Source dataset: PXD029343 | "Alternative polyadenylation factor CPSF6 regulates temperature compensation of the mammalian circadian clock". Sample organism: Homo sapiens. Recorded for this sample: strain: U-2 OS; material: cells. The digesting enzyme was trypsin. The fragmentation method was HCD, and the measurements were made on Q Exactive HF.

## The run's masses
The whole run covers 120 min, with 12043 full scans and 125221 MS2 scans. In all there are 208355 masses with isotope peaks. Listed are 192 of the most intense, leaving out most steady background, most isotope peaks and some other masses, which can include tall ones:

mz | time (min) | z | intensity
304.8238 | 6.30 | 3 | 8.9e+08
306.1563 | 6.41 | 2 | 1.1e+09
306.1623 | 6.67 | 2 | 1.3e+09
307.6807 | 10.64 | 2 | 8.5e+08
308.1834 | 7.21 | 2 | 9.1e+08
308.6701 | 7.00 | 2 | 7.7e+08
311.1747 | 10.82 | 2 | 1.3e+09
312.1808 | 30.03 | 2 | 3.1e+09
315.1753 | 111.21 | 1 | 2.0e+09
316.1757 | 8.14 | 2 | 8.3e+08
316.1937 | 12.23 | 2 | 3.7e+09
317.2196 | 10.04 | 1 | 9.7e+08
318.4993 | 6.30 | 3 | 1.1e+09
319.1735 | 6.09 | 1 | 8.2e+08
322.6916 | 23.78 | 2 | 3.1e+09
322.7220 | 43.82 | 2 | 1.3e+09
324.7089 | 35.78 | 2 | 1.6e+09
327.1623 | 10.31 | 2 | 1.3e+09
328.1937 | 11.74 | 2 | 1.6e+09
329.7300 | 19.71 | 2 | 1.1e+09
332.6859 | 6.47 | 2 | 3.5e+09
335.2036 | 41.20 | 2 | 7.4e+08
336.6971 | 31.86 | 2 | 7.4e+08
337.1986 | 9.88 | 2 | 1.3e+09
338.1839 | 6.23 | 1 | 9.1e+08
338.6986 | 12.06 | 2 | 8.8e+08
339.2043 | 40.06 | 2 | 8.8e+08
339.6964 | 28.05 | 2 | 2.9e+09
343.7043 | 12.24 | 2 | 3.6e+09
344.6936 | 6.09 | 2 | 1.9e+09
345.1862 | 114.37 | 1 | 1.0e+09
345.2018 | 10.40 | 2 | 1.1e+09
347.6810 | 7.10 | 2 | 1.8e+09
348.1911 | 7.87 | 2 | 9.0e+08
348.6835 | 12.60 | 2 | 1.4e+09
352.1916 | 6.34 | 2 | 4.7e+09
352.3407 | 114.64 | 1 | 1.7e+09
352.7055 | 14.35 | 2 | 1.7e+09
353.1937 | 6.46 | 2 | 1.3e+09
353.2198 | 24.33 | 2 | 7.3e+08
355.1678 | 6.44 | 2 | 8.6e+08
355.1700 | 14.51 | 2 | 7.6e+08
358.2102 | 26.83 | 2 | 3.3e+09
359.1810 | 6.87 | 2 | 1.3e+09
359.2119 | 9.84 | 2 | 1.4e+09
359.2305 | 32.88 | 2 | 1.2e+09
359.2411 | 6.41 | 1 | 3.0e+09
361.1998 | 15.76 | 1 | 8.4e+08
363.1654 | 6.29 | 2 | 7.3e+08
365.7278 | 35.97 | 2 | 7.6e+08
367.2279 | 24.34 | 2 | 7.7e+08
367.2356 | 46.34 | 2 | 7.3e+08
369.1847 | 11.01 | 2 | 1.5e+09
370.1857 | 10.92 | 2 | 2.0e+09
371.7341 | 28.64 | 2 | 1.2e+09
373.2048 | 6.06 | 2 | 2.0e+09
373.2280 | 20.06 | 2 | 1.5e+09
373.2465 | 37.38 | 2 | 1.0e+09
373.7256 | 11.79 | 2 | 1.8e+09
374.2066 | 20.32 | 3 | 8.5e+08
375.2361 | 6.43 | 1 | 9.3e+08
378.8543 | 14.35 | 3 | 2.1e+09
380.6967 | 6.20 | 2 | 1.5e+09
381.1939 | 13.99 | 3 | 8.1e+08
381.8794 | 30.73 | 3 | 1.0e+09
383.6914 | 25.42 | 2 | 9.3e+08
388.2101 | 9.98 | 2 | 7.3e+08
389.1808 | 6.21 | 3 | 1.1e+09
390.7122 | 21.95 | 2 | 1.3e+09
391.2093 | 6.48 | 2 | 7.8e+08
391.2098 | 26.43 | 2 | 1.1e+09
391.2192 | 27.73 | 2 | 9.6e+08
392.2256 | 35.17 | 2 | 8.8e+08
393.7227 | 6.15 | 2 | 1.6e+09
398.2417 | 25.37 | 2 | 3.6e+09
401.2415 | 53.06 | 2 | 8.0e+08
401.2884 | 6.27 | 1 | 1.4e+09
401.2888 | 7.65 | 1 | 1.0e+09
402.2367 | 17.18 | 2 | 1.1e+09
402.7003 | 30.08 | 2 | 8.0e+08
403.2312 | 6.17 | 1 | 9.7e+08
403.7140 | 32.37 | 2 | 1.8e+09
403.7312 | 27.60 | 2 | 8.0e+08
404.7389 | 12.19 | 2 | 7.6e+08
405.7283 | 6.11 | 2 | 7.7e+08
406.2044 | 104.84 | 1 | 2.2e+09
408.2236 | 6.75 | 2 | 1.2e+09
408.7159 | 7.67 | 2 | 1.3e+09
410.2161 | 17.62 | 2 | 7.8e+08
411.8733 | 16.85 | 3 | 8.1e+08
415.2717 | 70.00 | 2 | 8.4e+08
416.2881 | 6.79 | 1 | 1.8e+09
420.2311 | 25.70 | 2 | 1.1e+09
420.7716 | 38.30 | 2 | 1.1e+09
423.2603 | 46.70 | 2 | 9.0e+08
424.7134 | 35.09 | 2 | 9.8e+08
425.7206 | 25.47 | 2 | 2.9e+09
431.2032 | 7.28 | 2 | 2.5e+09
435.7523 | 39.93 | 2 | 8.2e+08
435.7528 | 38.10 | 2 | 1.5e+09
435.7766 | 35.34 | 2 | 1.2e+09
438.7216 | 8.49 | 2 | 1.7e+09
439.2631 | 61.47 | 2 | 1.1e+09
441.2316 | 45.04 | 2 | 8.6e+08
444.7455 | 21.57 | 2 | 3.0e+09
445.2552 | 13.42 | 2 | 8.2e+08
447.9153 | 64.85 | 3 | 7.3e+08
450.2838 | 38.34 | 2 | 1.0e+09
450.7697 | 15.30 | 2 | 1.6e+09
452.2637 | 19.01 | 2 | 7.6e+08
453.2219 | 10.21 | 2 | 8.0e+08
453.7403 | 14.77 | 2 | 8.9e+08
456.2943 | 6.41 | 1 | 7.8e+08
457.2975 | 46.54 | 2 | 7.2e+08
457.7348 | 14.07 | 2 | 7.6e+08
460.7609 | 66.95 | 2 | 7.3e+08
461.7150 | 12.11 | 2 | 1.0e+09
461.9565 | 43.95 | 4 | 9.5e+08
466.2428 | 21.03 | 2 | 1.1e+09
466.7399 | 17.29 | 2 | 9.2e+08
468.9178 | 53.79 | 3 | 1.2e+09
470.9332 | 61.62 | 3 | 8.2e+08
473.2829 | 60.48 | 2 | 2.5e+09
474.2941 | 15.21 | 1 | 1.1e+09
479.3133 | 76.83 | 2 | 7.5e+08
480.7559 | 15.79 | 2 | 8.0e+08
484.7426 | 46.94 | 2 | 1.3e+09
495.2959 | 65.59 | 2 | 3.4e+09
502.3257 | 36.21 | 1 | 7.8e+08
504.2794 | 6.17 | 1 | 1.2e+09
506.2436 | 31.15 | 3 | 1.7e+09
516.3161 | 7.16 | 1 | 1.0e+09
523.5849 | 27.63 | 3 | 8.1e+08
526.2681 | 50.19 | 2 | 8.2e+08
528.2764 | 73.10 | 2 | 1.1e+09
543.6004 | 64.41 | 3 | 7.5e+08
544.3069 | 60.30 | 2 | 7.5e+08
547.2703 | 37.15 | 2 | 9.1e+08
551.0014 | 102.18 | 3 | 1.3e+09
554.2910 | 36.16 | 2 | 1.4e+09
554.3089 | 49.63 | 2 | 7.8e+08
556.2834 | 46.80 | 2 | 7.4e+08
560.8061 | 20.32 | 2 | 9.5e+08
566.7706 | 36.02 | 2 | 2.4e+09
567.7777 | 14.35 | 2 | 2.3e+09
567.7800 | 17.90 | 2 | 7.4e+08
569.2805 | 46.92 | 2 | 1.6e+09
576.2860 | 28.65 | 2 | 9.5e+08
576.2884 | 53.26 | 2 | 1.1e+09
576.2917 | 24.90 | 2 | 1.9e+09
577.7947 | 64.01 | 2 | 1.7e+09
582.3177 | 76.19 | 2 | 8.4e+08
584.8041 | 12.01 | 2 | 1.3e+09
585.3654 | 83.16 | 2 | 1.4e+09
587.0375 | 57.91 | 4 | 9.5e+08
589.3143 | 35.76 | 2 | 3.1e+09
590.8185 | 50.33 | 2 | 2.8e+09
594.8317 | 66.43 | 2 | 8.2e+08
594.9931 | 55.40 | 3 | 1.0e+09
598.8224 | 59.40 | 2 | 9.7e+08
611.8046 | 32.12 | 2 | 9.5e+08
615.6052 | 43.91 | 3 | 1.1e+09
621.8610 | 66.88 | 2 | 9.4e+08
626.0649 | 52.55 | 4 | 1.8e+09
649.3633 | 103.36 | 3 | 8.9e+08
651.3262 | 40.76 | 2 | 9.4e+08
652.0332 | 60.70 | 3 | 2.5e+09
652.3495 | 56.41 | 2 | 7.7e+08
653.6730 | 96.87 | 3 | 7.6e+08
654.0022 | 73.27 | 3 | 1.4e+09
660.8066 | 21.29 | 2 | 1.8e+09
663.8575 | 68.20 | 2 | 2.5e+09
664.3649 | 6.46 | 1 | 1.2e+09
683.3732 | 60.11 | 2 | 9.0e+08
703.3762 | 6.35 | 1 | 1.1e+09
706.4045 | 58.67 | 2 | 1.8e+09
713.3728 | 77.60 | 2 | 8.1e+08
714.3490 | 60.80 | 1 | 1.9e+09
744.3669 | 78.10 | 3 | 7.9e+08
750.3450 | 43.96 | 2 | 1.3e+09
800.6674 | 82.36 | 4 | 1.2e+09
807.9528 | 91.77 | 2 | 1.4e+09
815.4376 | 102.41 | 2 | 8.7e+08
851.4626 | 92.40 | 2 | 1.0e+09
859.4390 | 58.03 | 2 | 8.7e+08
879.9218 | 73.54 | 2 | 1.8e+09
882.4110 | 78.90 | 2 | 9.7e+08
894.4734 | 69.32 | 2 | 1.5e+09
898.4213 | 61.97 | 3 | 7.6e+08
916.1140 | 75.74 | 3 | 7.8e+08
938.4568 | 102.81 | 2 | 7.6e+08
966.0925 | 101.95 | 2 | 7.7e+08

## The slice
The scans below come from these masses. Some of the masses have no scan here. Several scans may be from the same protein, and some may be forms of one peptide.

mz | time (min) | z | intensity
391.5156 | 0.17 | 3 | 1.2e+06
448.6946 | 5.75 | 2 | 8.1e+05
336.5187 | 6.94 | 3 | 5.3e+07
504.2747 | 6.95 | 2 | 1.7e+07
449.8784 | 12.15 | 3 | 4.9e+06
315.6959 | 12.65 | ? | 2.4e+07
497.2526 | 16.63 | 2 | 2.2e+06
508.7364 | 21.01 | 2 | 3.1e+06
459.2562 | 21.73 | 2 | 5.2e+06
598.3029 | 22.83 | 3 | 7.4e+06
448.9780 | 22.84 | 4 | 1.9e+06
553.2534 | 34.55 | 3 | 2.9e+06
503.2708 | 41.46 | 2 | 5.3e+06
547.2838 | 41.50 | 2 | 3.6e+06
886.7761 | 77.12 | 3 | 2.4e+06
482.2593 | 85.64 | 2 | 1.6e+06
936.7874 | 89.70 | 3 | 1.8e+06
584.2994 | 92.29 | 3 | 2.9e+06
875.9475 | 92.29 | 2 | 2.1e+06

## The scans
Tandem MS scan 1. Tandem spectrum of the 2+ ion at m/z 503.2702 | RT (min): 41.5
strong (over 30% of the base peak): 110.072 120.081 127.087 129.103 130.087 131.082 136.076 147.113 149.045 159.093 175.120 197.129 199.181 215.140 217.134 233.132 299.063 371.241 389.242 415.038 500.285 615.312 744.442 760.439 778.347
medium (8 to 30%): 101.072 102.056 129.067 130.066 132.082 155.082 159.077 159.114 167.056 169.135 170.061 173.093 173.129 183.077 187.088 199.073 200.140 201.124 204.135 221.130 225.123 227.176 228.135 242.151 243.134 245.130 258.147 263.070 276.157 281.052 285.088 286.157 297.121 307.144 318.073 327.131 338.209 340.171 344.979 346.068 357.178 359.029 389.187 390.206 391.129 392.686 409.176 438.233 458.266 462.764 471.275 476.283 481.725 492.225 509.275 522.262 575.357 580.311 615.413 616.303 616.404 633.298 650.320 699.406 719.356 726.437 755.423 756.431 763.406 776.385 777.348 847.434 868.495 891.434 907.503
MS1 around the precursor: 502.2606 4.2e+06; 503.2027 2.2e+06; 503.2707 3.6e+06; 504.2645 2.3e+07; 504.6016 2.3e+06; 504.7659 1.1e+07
Plausible peptides:
1) M[+15.9949]DQLLLEK 90%
Protein: Golgin subfamily B member 1 (GOLGB1, Q14789)
Annotation:
imm. Q: 101.072
imm. E: 102.056
y1-H2O: 129.103
y1-NH3: 130.087
y1: 147.113
b2-CH4SO: 199.073
y2-H2O: 258.147
b2: 263.070
y2: 276.157
b3-CH4SO: 327.131
y3: 389.242
b3: 391.129
y5: 615.413
y6-NH3: 726.437

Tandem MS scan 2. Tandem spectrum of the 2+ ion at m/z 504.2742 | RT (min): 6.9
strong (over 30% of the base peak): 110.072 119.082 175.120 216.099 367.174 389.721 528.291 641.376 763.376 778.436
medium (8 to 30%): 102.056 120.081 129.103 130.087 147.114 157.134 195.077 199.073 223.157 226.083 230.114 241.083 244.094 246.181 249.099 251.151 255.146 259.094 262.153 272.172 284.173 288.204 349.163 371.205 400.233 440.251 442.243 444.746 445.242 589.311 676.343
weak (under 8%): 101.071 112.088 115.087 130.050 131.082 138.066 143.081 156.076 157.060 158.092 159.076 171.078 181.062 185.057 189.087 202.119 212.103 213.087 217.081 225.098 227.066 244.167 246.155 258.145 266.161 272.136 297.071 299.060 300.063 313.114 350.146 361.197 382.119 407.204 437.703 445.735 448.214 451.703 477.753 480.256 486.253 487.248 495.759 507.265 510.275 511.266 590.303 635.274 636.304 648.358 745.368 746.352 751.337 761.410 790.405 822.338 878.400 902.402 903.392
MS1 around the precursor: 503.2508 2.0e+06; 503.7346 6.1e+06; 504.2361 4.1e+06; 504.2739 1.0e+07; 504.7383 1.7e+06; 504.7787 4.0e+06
Plausible peptides:
1) TQHIQQPR 99%
Protein: Death-associated protein 1 (DAP, P51397)
Annotation:
imm. Q: 101.071
imm. H: 110.072
imm. R-NH3: 112.088
y1-NH3: 158.092
y1: 175.120
a2: 202.119
b2-H2O: 212.103
b2-NH3: 213.087
int. HI-CO: 223.157
b2: 230.114
int. HI: 251.151
y2-NH3: 255.146
y2: 272.172
b3-H2O: 349.163
b3-NH3: 350.146
b3: 367.174
y6++: 389.721
y3: 400.233
y7-NH3++: 445.242
b4: 480.256
precursor-NH3++: 495.759
y4-NH3: 511.266
y4: 528.291
b5-H2O: 590.303
y5: 641.376
y6-NH3: 761.410
y6: 778.436

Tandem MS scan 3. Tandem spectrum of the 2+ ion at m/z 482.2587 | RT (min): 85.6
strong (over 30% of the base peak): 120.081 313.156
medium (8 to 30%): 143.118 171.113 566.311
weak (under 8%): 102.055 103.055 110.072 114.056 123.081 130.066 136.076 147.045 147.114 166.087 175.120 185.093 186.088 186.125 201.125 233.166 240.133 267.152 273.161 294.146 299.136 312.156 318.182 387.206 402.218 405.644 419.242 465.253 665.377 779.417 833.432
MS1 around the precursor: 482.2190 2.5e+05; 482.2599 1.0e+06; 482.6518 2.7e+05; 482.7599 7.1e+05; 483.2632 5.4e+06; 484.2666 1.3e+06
Plausible peptides:
1) [+42.0106]-AANVFPFR 99%
Protein: Actin-related protein 5 (ACTR5, Q9H9F9)
Annotation:
b1: 114.056
imm. F: 120.081
y1: 175.120
b2: 185.093
int. AN: 186.088
b3: 299.136
y3-NH3: 402.218
y3: 419.242
y4: 566.311
y5: 665.377
y6: 779.417
y7-NH3: 833.432

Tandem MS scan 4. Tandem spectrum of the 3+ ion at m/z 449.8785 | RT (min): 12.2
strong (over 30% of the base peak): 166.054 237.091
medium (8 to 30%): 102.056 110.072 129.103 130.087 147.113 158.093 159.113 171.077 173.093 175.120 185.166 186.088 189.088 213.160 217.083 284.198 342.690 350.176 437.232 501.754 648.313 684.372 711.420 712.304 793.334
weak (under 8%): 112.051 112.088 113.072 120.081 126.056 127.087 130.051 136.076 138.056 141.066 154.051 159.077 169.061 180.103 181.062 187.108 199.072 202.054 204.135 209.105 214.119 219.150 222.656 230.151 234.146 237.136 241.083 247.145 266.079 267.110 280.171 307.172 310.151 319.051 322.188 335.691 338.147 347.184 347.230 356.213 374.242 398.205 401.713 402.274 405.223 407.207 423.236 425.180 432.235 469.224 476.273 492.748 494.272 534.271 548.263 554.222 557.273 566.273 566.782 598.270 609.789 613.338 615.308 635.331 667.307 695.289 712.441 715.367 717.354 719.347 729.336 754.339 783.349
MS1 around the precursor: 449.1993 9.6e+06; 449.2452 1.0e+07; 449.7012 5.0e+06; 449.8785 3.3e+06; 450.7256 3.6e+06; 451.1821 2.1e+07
Plausible peptides:
1) ESEEANEDLRR 99%
Protein: Golgin subfamily B member 1 (GOLGB1, Q14789)
Annotation:
a1: 102.056
imm. R-NH3: 112.088
y1-NH3: 158.093
y1: 175.120
a2: 189.088
b2-H2O: 199.072
b2: 217.083
y3++: 222.656
y4++: 280.171
y6++: 401.713
y7++: 437.232
y8-H2O++: 492.748
y8++: 501.754
y9-H2O++: 557.273
y9++: 566.273
y10++: 609.789

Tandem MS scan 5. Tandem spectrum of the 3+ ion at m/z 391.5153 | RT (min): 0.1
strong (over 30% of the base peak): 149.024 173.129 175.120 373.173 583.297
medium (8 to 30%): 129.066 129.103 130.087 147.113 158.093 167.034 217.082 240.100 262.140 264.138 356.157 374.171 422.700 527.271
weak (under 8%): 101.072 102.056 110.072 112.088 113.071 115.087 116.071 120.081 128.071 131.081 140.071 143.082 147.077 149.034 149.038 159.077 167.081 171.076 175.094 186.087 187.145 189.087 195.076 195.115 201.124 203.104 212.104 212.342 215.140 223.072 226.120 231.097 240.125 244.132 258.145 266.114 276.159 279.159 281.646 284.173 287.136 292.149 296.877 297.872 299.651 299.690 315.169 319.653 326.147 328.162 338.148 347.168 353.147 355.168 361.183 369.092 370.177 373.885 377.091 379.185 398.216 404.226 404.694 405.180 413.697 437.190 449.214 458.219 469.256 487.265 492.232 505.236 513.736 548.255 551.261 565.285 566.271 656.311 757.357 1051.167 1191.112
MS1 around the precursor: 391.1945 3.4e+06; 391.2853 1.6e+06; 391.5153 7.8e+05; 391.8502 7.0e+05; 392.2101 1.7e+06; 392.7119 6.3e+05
Plausible peptides:
1) EQASTEHQSR 98%
Protein: Golgin subfamily B member 1 (GOLGB1, Q14789)
Annotation:
imm. Q: 101.072
a1: 102.056
imm. H: 110.072
imm. R-NH3: 112.088
y1-NH3: 158.093
y1: 175.120
b2-H2O: 240.100
y4++: 264.138
int. QAS: 287.136
y5-H2O++: 319.653
y6-H2O++: 370.177
y6++: 379.185
y7-H2O++: 413.697
y7++: 422.700
y8-H2O++: 449.214
y8++: 458.219
y9-NH3++: 513.736
y4: 527.271
y5: 656.311
y6: 757.357
Another precursor seems to contribute: SINAGGHK (2+, m/z 392.21): y1 147.113, b2 201.124, y2 284.173, b3 315.169, y4 398.216, y5 469.256, y6 583.297

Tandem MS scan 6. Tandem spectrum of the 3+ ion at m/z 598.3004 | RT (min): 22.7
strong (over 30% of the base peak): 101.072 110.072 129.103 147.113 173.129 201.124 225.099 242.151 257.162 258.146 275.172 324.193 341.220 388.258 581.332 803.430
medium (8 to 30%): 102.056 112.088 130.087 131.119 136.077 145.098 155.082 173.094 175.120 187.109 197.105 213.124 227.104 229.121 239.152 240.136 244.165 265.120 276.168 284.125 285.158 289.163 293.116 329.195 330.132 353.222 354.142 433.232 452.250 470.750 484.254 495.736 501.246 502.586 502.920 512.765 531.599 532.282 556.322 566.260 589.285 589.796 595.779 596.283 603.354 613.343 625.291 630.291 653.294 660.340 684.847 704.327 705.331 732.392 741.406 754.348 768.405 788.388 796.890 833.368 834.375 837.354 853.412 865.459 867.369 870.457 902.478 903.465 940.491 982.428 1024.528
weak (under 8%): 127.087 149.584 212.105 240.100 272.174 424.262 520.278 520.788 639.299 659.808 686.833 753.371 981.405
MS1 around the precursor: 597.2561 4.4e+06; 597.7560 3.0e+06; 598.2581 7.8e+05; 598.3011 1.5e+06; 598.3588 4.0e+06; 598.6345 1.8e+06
Plausible peptides:
1) TVSHEAEVHAESLQQK 98%
Protein: Golgin subfamily B member 1 (GOLGB1, Q14789)
Annotation:
imm. Q: 101.072
imm. E: 102.056
imm. H: 110.072
y1-H2O: 129.103
y1-NH3: 130.087
y1: 147.113
a2: 173.129
b2: 201.124
y2-H2O: 257.162
y2-NH3: 258.146
y2: 275.172
int. EAE: 330.132
int. SHE: 354.142
y8++: 470.750
b9++: 495.736
y13+++: 502.586
y13+++ iso1: 502.920
y9++: 520.278
y14+++: 531.599
b11++: 595.779
b11++ iso1: 596.283
y5: 603.354
b6: 625.291
b12-H2O++: 630.291
b12++: 639.299
y12++: 684.847
b13-H2O++: 686.833
y6: 732.392
y13++: 753.371
b7: 754.348
y14-NH3++: 788.388
y14++: 796.890
y7: 803.430
b8: 853.412
y8: 940.491

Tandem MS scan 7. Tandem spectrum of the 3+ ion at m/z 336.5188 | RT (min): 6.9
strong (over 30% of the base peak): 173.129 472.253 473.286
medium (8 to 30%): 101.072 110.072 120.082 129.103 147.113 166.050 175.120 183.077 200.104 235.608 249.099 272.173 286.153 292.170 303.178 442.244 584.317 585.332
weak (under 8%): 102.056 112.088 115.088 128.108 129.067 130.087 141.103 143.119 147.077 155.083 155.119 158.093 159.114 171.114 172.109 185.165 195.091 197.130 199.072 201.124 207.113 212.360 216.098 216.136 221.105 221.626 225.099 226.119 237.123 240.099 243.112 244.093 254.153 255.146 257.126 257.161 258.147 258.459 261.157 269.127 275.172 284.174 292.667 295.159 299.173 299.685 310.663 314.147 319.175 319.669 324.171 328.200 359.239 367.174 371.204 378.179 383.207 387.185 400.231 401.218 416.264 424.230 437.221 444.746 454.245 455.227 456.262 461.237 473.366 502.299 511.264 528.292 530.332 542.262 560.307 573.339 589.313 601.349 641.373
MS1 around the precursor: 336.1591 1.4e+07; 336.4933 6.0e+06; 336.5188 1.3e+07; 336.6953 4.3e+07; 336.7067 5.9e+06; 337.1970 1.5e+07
Same neutral mass as scan 2, at another charge and at about the same time. Recurring here: scan 2's b3, y1, y2, y3, y4 and y5.
Plausible peptides:
1) TQHIQQPR 90%
Protein: Death-associated protein 1 (DAP, P51397)
Annotation:
imm. Q: 101.072
imm. H: 110.072
imm. R-NH3: 112.088
y1-NH3: 158.093
y1: 175.120
y2-NH3: 255.146
y2: 272.173
b3: 367.174
y3-NH3: 383.207
y3: 400.231
y4-NH3: 511.264
y4: 528.292
y5: 641.373

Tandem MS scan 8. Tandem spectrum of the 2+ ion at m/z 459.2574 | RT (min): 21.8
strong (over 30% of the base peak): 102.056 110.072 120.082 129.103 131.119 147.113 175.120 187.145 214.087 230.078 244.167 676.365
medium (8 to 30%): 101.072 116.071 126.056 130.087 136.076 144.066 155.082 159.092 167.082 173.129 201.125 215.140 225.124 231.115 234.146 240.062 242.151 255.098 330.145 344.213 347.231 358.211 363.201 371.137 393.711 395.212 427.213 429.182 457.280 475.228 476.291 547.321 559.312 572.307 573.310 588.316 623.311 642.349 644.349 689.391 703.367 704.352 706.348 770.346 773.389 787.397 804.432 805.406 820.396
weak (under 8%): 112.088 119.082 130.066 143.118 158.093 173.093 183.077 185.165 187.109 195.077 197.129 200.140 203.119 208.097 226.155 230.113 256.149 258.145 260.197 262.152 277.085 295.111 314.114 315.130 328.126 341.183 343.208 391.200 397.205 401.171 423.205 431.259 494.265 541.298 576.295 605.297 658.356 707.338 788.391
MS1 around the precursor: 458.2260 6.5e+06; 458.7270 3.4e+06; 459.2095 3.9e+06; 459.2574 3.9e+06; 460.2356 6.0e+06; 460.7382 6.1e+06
Plausible peptides:
1) LQEALTSR 99%
Protein: Golgin subfamily B member 1 (GOLGB1, Q14789)
Annotation:
imm. Q: 101.072
imm. E: 102.056
imm. R-NH3: 112.088
y1-NH3: 158.093
y1: 175.120
b2-NH3: 225.124
b2: 242.151
y2: 262.152
y3: 363.201
y7-H2O++: 393.711
y5: 547.321
y6-H2O: 658.356
y6: 676.365
y7-NH3: 787.397
y7: 804.432

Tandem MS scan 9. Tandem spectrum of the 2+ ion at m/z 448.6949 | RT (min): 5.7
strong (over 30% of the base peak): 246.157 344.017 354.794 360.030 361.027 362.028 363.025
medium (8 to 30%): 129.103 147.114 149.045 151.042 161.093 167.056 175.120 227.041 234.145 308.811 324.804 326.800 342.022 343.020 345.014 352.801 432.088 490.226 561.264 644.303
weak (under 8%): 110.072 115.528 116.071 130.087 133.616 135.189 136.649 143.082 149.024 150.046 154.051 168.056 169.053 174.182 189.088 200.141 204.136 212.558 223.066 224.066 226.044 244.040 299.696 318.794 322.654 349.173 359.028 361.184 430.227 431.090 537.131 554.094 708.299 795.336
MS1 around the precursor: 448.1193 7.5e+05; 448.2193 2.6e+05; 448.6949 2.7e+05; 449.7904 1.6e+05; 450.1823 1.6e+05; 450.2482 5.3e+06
Plausible peptides:
1) TSM[+15.9949]AEGER 90%
Protein: DNA-directed RNA polymerases I and III subunit RPAC2 (POLR1D, P0DPB6)
Annotation:
a2: 161.093
y1: 175.120
b2: 189.088
y3: 361.184
y4: 490.226
y5: 561.264
y6-CH4SO: 644.303
y6: 708.299
y7: 795.336

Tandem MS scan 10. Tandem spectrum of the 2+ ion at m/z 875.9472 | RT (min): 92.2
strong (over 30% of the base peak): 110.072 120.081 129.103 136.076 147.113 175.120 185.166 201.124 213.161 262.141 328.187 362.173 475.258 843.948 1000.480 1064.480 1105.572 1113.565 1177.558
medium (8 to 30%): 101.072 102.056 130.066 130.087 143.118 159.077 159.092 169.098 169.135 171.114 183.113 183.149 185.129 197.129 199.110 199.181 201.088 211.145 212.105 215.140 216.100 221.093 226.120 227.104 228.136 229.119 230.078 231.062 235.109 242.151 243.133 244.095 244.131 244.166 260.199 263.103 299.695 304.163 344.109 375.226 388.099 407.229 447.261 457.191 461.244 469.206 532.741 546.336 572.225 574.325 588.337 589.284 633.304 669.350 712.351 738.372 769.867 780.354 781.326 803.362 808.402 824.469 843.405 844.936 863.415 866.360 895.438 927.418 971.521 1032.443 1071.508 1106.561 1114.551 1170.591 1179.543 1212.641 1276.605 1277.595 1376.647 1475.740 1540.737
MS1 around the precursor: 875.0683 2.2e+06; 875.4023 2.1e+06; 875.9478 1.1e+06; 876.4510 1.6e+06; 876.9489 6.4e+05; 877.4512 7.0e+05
Plausible peptides:
1) LVDFVIHFM[+15.9949]EEIDK 99%
Protein: Actin-related protein 2/3 complex subunit 4 (ARPC4, P59998)
Annotation:
imm. E: 102.056
imm. H: 110.072
imm. F: 120.081
y1-H2O: 129.103
y1-NH3: 130.087
y1: 147.113
a2: 185.166
b2: 213.161
y2-H2O: 244.131
y2: 262.141
b3: 328.187
int. VDF: 362.173
y3: 375.226
a4: 447.261
int. VDFV: 461.244
b4: 475.258
y8++: 532.741
b5: 574.325
y9++: 589.284
y5: 633.304
y11++: 712.351
y12++: 769.867
y6: 780.354
b7: 824.469
precursor-CH4SO++: 843.948
y7-CH4SO: 863.415
y7: 927.418
y8-CH4SO: 1000.480
y8: 1064.480
y9-CH4SO: 1113.565
y9: 1177.558
b11: 1376.647

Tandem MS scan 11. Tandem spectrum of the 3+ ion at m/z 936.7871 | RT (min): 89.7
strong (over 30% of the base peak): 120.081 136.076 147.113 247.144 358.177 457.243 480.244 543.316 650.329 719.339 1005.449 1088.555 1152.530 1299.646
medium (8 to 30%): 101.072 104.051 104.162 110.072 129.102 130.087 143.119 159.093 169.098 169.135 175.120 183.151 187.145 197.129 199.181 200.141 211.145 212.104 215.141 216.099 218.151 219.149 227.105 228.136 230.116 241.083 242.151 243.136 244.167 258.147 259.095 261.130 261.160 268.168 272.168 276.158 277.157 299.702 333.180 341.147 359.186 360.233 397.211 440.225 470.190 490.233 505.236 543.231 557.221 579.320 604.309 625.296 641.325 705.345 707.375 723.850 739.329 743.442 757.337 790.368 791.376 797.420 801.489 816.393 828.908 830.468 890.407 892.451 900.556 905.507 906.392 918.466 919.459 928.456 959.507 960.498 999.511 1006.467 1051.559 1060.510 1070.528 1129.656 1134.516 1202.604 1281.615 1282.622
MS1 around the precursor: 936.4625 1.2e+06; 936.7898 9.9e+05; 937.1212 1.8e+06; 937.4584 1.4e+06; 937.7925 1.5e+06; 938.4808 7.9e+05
Plausible peptides:
1) VFLEDTGQDFPLM[+15.9949]PNEESSLPAVEK 99%
Protein: Golgin subfamily B member 1 (GOLGB1, Q14789)
Annotation:
imm. Q: 101.072
imm. M: 104.051
imm. F: 120.081
y1-H2O: 129.102
y1-NH3: 130.087
y1: 147.113
int. PA: 169.098
int. PL-CO: 183.151
int. PL: 211.145
int. PN: 212.104
int. LE-CO: 215.141
a2: 219.149
int. EE-H2O: 241.083
int. LE: 243.136
b2: 247.144
y2-H2O: 258.147
int. EE: 259.095
int. LM[+15.9949]: 261.130
int. FL: 261.160
int. PAV: 268.168
y2: 276.158
int. PNE: 341.147
b3: 360.233
int. PAVE: 397.211
int. PNEE: 470.190
int. FLED: 505.236
y5: 543.316
int. PNEES: 557.221
b5: 604.309
y12-H2O++: 641.325
y12++: 650.329
b6: 705.345
y13++: 723.850
y7: 743.442
y15++: 828.908
y8: 830.468
y9: 959.507
b9: 1005.449
y10-H2O: 1070.528
y10: 1088.555
b10-H2O: 1134.516
b10: 1152.530
y11: 1202.604
y23++: 1281.615
y12-NH3: 1282.622
y12: 1299.646

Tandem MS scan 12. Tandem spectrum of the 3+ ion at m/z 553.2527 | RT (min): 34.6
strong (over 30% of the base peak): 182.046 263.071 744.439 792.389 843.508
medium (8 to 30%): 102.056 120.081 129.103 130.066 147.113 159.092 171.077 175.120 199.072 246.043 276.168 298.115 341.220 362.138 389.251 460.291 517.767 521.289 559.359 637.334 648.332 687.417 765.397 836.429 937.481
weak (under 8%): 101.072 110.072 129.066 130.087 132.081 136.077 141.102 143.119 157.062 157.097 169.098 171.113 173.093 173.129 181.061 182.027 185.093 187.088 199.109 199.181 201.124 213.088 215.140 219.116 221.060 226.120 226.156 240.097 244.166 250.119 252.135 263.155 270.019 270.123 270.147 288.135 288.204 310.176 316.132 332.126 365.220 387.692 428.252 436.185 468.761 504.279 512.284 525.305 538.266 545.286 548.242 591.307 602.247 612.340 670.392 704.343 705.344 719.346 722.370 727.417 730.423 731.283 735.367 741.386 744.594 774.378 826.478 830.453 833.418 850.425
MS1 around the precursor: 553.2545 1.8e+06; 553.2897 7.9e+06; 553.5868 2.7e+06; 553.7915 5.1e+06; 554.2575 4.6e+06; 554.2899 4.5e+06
Plausible peptides:
1) DKDDQEWESPSPPK 90%
Protein: Death-associated protein 1 (DAP, P51397)
Annotation:
imm. Q: 101.072
imm. E: 102.056
y1-H2O: 129.103
y1-NH3: 130.087
y1: 147.113
imm. W: 159.092
b3-H2O++: 171.077
y3++: 171.113
b2-H2O: 226.120
y2-H2O: 226.156
y2: 244.166
y5++: 263.155
y3: 341.220
y4: 428.252
y5: 525.305
b5: 602.247
y6: 612.340
b6: 731.283
y7: 741.386

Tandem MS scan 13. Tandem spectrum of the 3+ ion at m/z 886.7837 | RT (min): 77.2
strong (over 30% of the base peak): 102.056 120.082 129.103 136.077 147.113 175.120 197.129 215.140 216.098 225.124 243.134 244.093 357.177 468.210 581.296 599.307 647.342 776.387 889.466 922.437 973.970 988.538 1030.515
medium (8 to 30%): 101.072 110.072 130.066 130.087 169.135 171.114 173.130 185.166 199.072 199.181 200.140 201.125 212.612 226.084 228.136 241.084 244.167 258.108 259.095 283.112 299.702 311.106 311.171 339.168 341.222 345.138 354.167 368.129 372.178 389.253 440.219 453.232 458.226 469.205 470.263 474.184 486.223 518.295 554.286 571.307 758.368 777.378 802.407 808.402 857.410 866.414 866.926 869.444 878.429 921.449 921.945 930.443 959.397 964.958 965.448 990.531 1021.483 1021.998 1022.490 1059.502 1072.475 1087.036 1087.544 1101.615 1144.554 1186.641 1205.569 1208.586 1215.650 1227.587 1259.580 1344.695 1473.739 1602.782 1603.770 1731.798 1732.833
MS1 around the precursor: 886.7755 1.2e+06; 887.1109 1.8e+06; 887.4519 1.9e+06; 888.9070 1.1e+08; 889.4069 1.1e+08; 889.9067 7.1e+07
Plausible peptides:
1) ELENLLSQEEEENIVLEEENKK 90%
Protein: Golgin subfamily B member 1 (GOLGB1, Q14789)
Annotation:
imm. Q: 101.072
a1: 102.056
y1-H2O: 129.103
y1-NH3: 130.087
y1: 147.113
int. LS-CO: 173.130
int. NL-CO: 200.140
int. LS: 201.125
a2: 215.140
int. SQ: 216.098
b2-H2O: 225.124
int. EN-H2O: 226.084
int. NL: 228.136
int. EE-H2O: 241.084
b2: 243.134
int. EN: 244.093
int. QE: 258.108
int. EE: 259.095
int. LEN-H2O: 339.168
int. NLL: 341.222
b3-H2O: 354.167
int. LEN: 357.177
b3: 372.178
y3: 389.253
a4: 458.226
b4-H2O: 468.210
int. LENL: 470.263
int. SQEE: 474.184
b4: 486.223
y4: 518.295
a5: 571.307
b5-H2O: 581.296
b5: 599.307
y5: 647.342
y6-H2O: 758.368
y6: 776.387
y14-H2O++: 857.410
y14++: 866.414
y7: 889.466
y15-H2O++: 921.449
y15-NH3++: 921.945
y15++: 930.443
y16-H2O++: 964.958
y16-NH3++: 965.448
y16++: 973.970
y8: 988.538
y17-H2O++: 1021.483
y17-NH3++: 1021.998
y17++: 1030.515
y18++: 1087.036
y18++ iso1: 1087.544
y9: 1101.615
y20++: 1208.586
y10: 1215.650
y11: 1344.695
y12: 1473.739
y13: 1602.782
y14: 1731.798

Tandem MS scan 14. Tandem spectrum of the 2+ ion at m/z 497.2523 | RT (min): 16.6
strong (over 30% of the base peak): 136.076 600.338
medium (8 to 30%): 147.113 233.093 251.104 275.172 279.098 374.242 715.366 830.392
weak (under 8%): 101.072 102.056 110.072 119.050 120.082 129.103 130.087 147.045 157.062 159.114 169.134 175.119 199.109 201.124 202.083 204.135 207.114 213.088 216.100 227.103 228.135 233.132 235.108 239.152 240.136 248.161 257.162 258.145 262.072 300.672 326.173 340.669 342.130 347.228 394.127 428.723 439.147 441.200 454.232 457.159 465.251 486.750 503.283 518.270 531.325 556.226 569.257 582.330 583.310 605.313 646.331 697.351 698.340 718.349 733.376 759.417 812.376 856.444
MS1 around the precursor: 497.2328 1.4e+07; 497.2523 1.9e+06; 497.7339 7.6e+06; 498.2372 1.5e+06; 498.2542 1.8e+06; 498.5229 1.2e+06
Plausible peptides:
1) M[+15.9949]LQEEVTK 90%
Protein: Golgin subfamily B member 1 (GOLGB1, Q14789)
Annotation:
imm. Q: 101.072
imm. E: 102.056
y1-H2O: 129.103
y1-NH3: 130.087
y1: 147.113
a2: 233.132
y2: 248.161
y3: 347.228
b4-CH4SO: 454.232
precursor-CH4SO++: 465.251
y5: 605.313
y6-H2O: 715.366
y6: 733.376
Another precursor seems to contribute: YDDPEVQK (2+, m/z 497.23): y2 275.172, b2 279.098, y3 374.242, b3 394.127, y4 503.283, y5 600.338, y7 830.392

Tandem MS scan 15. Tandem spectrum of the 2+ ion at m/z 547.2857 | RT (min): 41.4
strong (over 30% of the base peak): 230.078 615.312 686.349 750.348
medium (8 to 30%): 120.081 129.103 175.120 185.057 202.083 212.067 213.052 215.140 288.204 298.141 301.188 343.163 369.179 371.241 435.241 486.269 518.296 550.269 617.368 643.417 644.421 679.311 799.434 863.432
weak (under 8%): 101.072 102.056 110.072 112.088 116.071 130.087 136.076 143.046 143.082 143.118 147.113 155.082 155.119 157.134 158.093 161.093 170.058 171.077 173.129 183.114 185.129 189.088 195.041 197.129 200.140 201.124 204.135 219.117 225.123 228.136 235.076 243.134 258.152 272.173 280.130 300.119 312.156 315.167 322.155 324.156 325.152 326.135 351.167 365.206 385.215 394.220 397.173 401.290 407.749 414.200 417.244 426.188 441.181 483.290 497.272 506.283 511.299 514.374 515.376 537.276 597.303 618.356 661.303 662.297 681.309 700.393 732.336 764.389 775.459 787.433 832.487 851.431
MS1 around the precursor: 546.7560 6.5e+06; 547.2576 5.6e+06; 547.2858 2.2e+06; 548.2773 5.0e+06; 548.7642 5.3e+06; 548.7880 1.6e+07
Plausible peptides:
1) ELSM[+15.9949]VTELR 90%
Protein: Golgin subfamily B member 1 (GOLGB1, Q14789)
Annotation:
a1: 102.056
imm. R-NH3: 112.088
y1-NH3: 158.093
y1: 175.120
a2: 215.140
b2-H2O: 225.123
b2: 243.134
y2: 288.204
b3-H2O: 312.156
y3: 417.244
y4: 518.296
y5: 617.368
y6: 764.389
y7-CH4SO: 787.433
y7: 851.431
Another precursor seems to contribute: DNLAEDIM[+15.9949]R (2+, m/z 546.76): b2 230.078, y2 322.155, b3 343.163, b4 414.200, y3 435.241, y4 550.269, y5 679.311, y6 750.348, y7 863.432

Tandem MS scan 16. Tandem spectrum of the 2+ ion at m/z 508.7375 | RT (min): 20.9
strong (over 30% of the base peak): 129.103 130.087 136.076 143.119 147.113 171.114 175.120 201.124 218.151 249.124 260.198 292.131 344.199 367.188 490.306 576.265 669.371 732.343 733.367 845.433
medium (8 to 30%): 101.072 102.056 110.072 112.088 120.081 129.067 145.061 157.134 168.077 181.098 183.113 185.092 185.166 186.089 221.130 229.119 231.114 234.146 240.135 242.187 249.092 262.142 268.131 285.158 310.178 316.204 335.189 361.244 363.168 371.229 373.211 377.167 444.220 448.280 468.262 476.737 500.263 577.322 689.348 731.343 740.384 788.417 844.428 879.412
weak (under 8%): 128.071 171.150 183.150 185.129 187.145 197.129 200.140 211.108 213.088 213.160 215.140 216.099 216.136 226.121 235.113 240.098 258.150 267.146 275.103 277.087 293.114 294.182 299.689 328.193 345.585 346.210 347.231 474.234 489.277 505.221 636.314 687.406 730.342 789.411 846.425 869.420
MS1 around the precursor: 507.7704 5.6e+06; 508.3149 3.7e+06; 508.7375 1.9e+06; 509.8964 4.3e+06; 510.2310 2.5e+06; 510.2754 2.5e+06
Plausible peptides:
1) M[+15.9949]EYETLSK 99%
Protein: Golgin subfamily B member 1 (GOLGB1, Q14789)
Annotation:
imm. E: 102.056
y1-H2O: 129.103
y1-NH3: 130.087
imm. Y: 136.076
y1: 147.113
b2-CH4SO: 213.088
y2-H2O: 216.136
y2: 234.146
a2: 249.092
b2: 277.087
y3: 347.231
y4: 448.280
precursor-CH4SO++: 476.737
y5: 577.322
y6: 740.384
Another precursor seems to contribute: QGVPM[+15.9949]NSLR (2+, m/z 509.26): y1 175.120, b2 186.089, b3 285.158, y4 489.277, y5 636.314, y6 733.367

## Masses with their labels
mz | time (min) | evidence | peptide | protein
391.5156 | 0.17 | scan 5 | EQASTEHQSR | GOLGB1
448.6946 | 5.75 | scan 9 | TSM[+15.9949]AEGER | POLR1D
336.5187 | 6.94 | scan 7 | TQHIQQPR | DAP
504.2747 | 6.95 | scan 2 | TQHIQQPR | DAP
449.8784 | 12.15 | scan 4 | ESEEANEDLRR | GOLGB1
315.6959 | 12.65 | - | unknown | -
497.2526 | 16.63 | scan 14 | M[+15.9949]LQEEVTK | GOLGB1
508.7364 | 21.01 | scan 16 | M[+15.9949]EYETLSK | GOLGB1
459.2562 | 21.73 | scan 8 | LQEALTSR | GOLGB1
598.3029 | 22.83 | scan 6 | TVSHEAEVHAESLQQK | GOLGB1
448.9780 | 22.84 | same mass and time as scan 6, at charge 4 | TVSHEAEVHAESLQQK | GOLGB1
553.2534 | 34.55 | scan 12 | DKDDQEWESPSPPK | DAP
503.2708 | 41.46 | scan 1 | M[+15.9949]DQLLLEK | GOLGB1
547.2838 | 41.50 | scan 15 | ELSM[+15.9949]VTELR | GOLGB1
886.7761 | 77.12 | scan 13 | ELENLLSQEEEENIVLEEENKK | GOLGB1
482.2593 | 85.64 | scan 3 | [+42.0106]-AANVFPFR | ACTR5
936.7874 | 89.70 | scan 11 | VFLEDTGQDFPLM[+15.9949]PNEESSLPAVEK | GOLGB1
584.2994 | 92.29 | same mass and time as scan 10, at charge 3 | LVDFVIHFM[+15.9949]EEIDK | ARPC4
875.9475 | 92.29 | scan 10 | LVDFVIHFM[+15.9949]EEIDK | ARPC4

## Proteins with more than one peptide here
- Scans 1, 4, 5, 6, 8, 11, 13, 14, 15 and 16: 10 peptides of Golgin subfamily B member 1 (GOLGB1, Q14789). These scans cover residues 613-647, 755-763, 878-885, 1180-1187, 1358-1373, 1733-1740, 1886-1893, 2412-2433 and 2578-2588 of its 3259 residues.
- Scans 2, 7 and 12: 2 peptides of Death-associated protein 1 (DAP, P51397). These scans cover residues 41-54 and 94-101 of its 102 residues.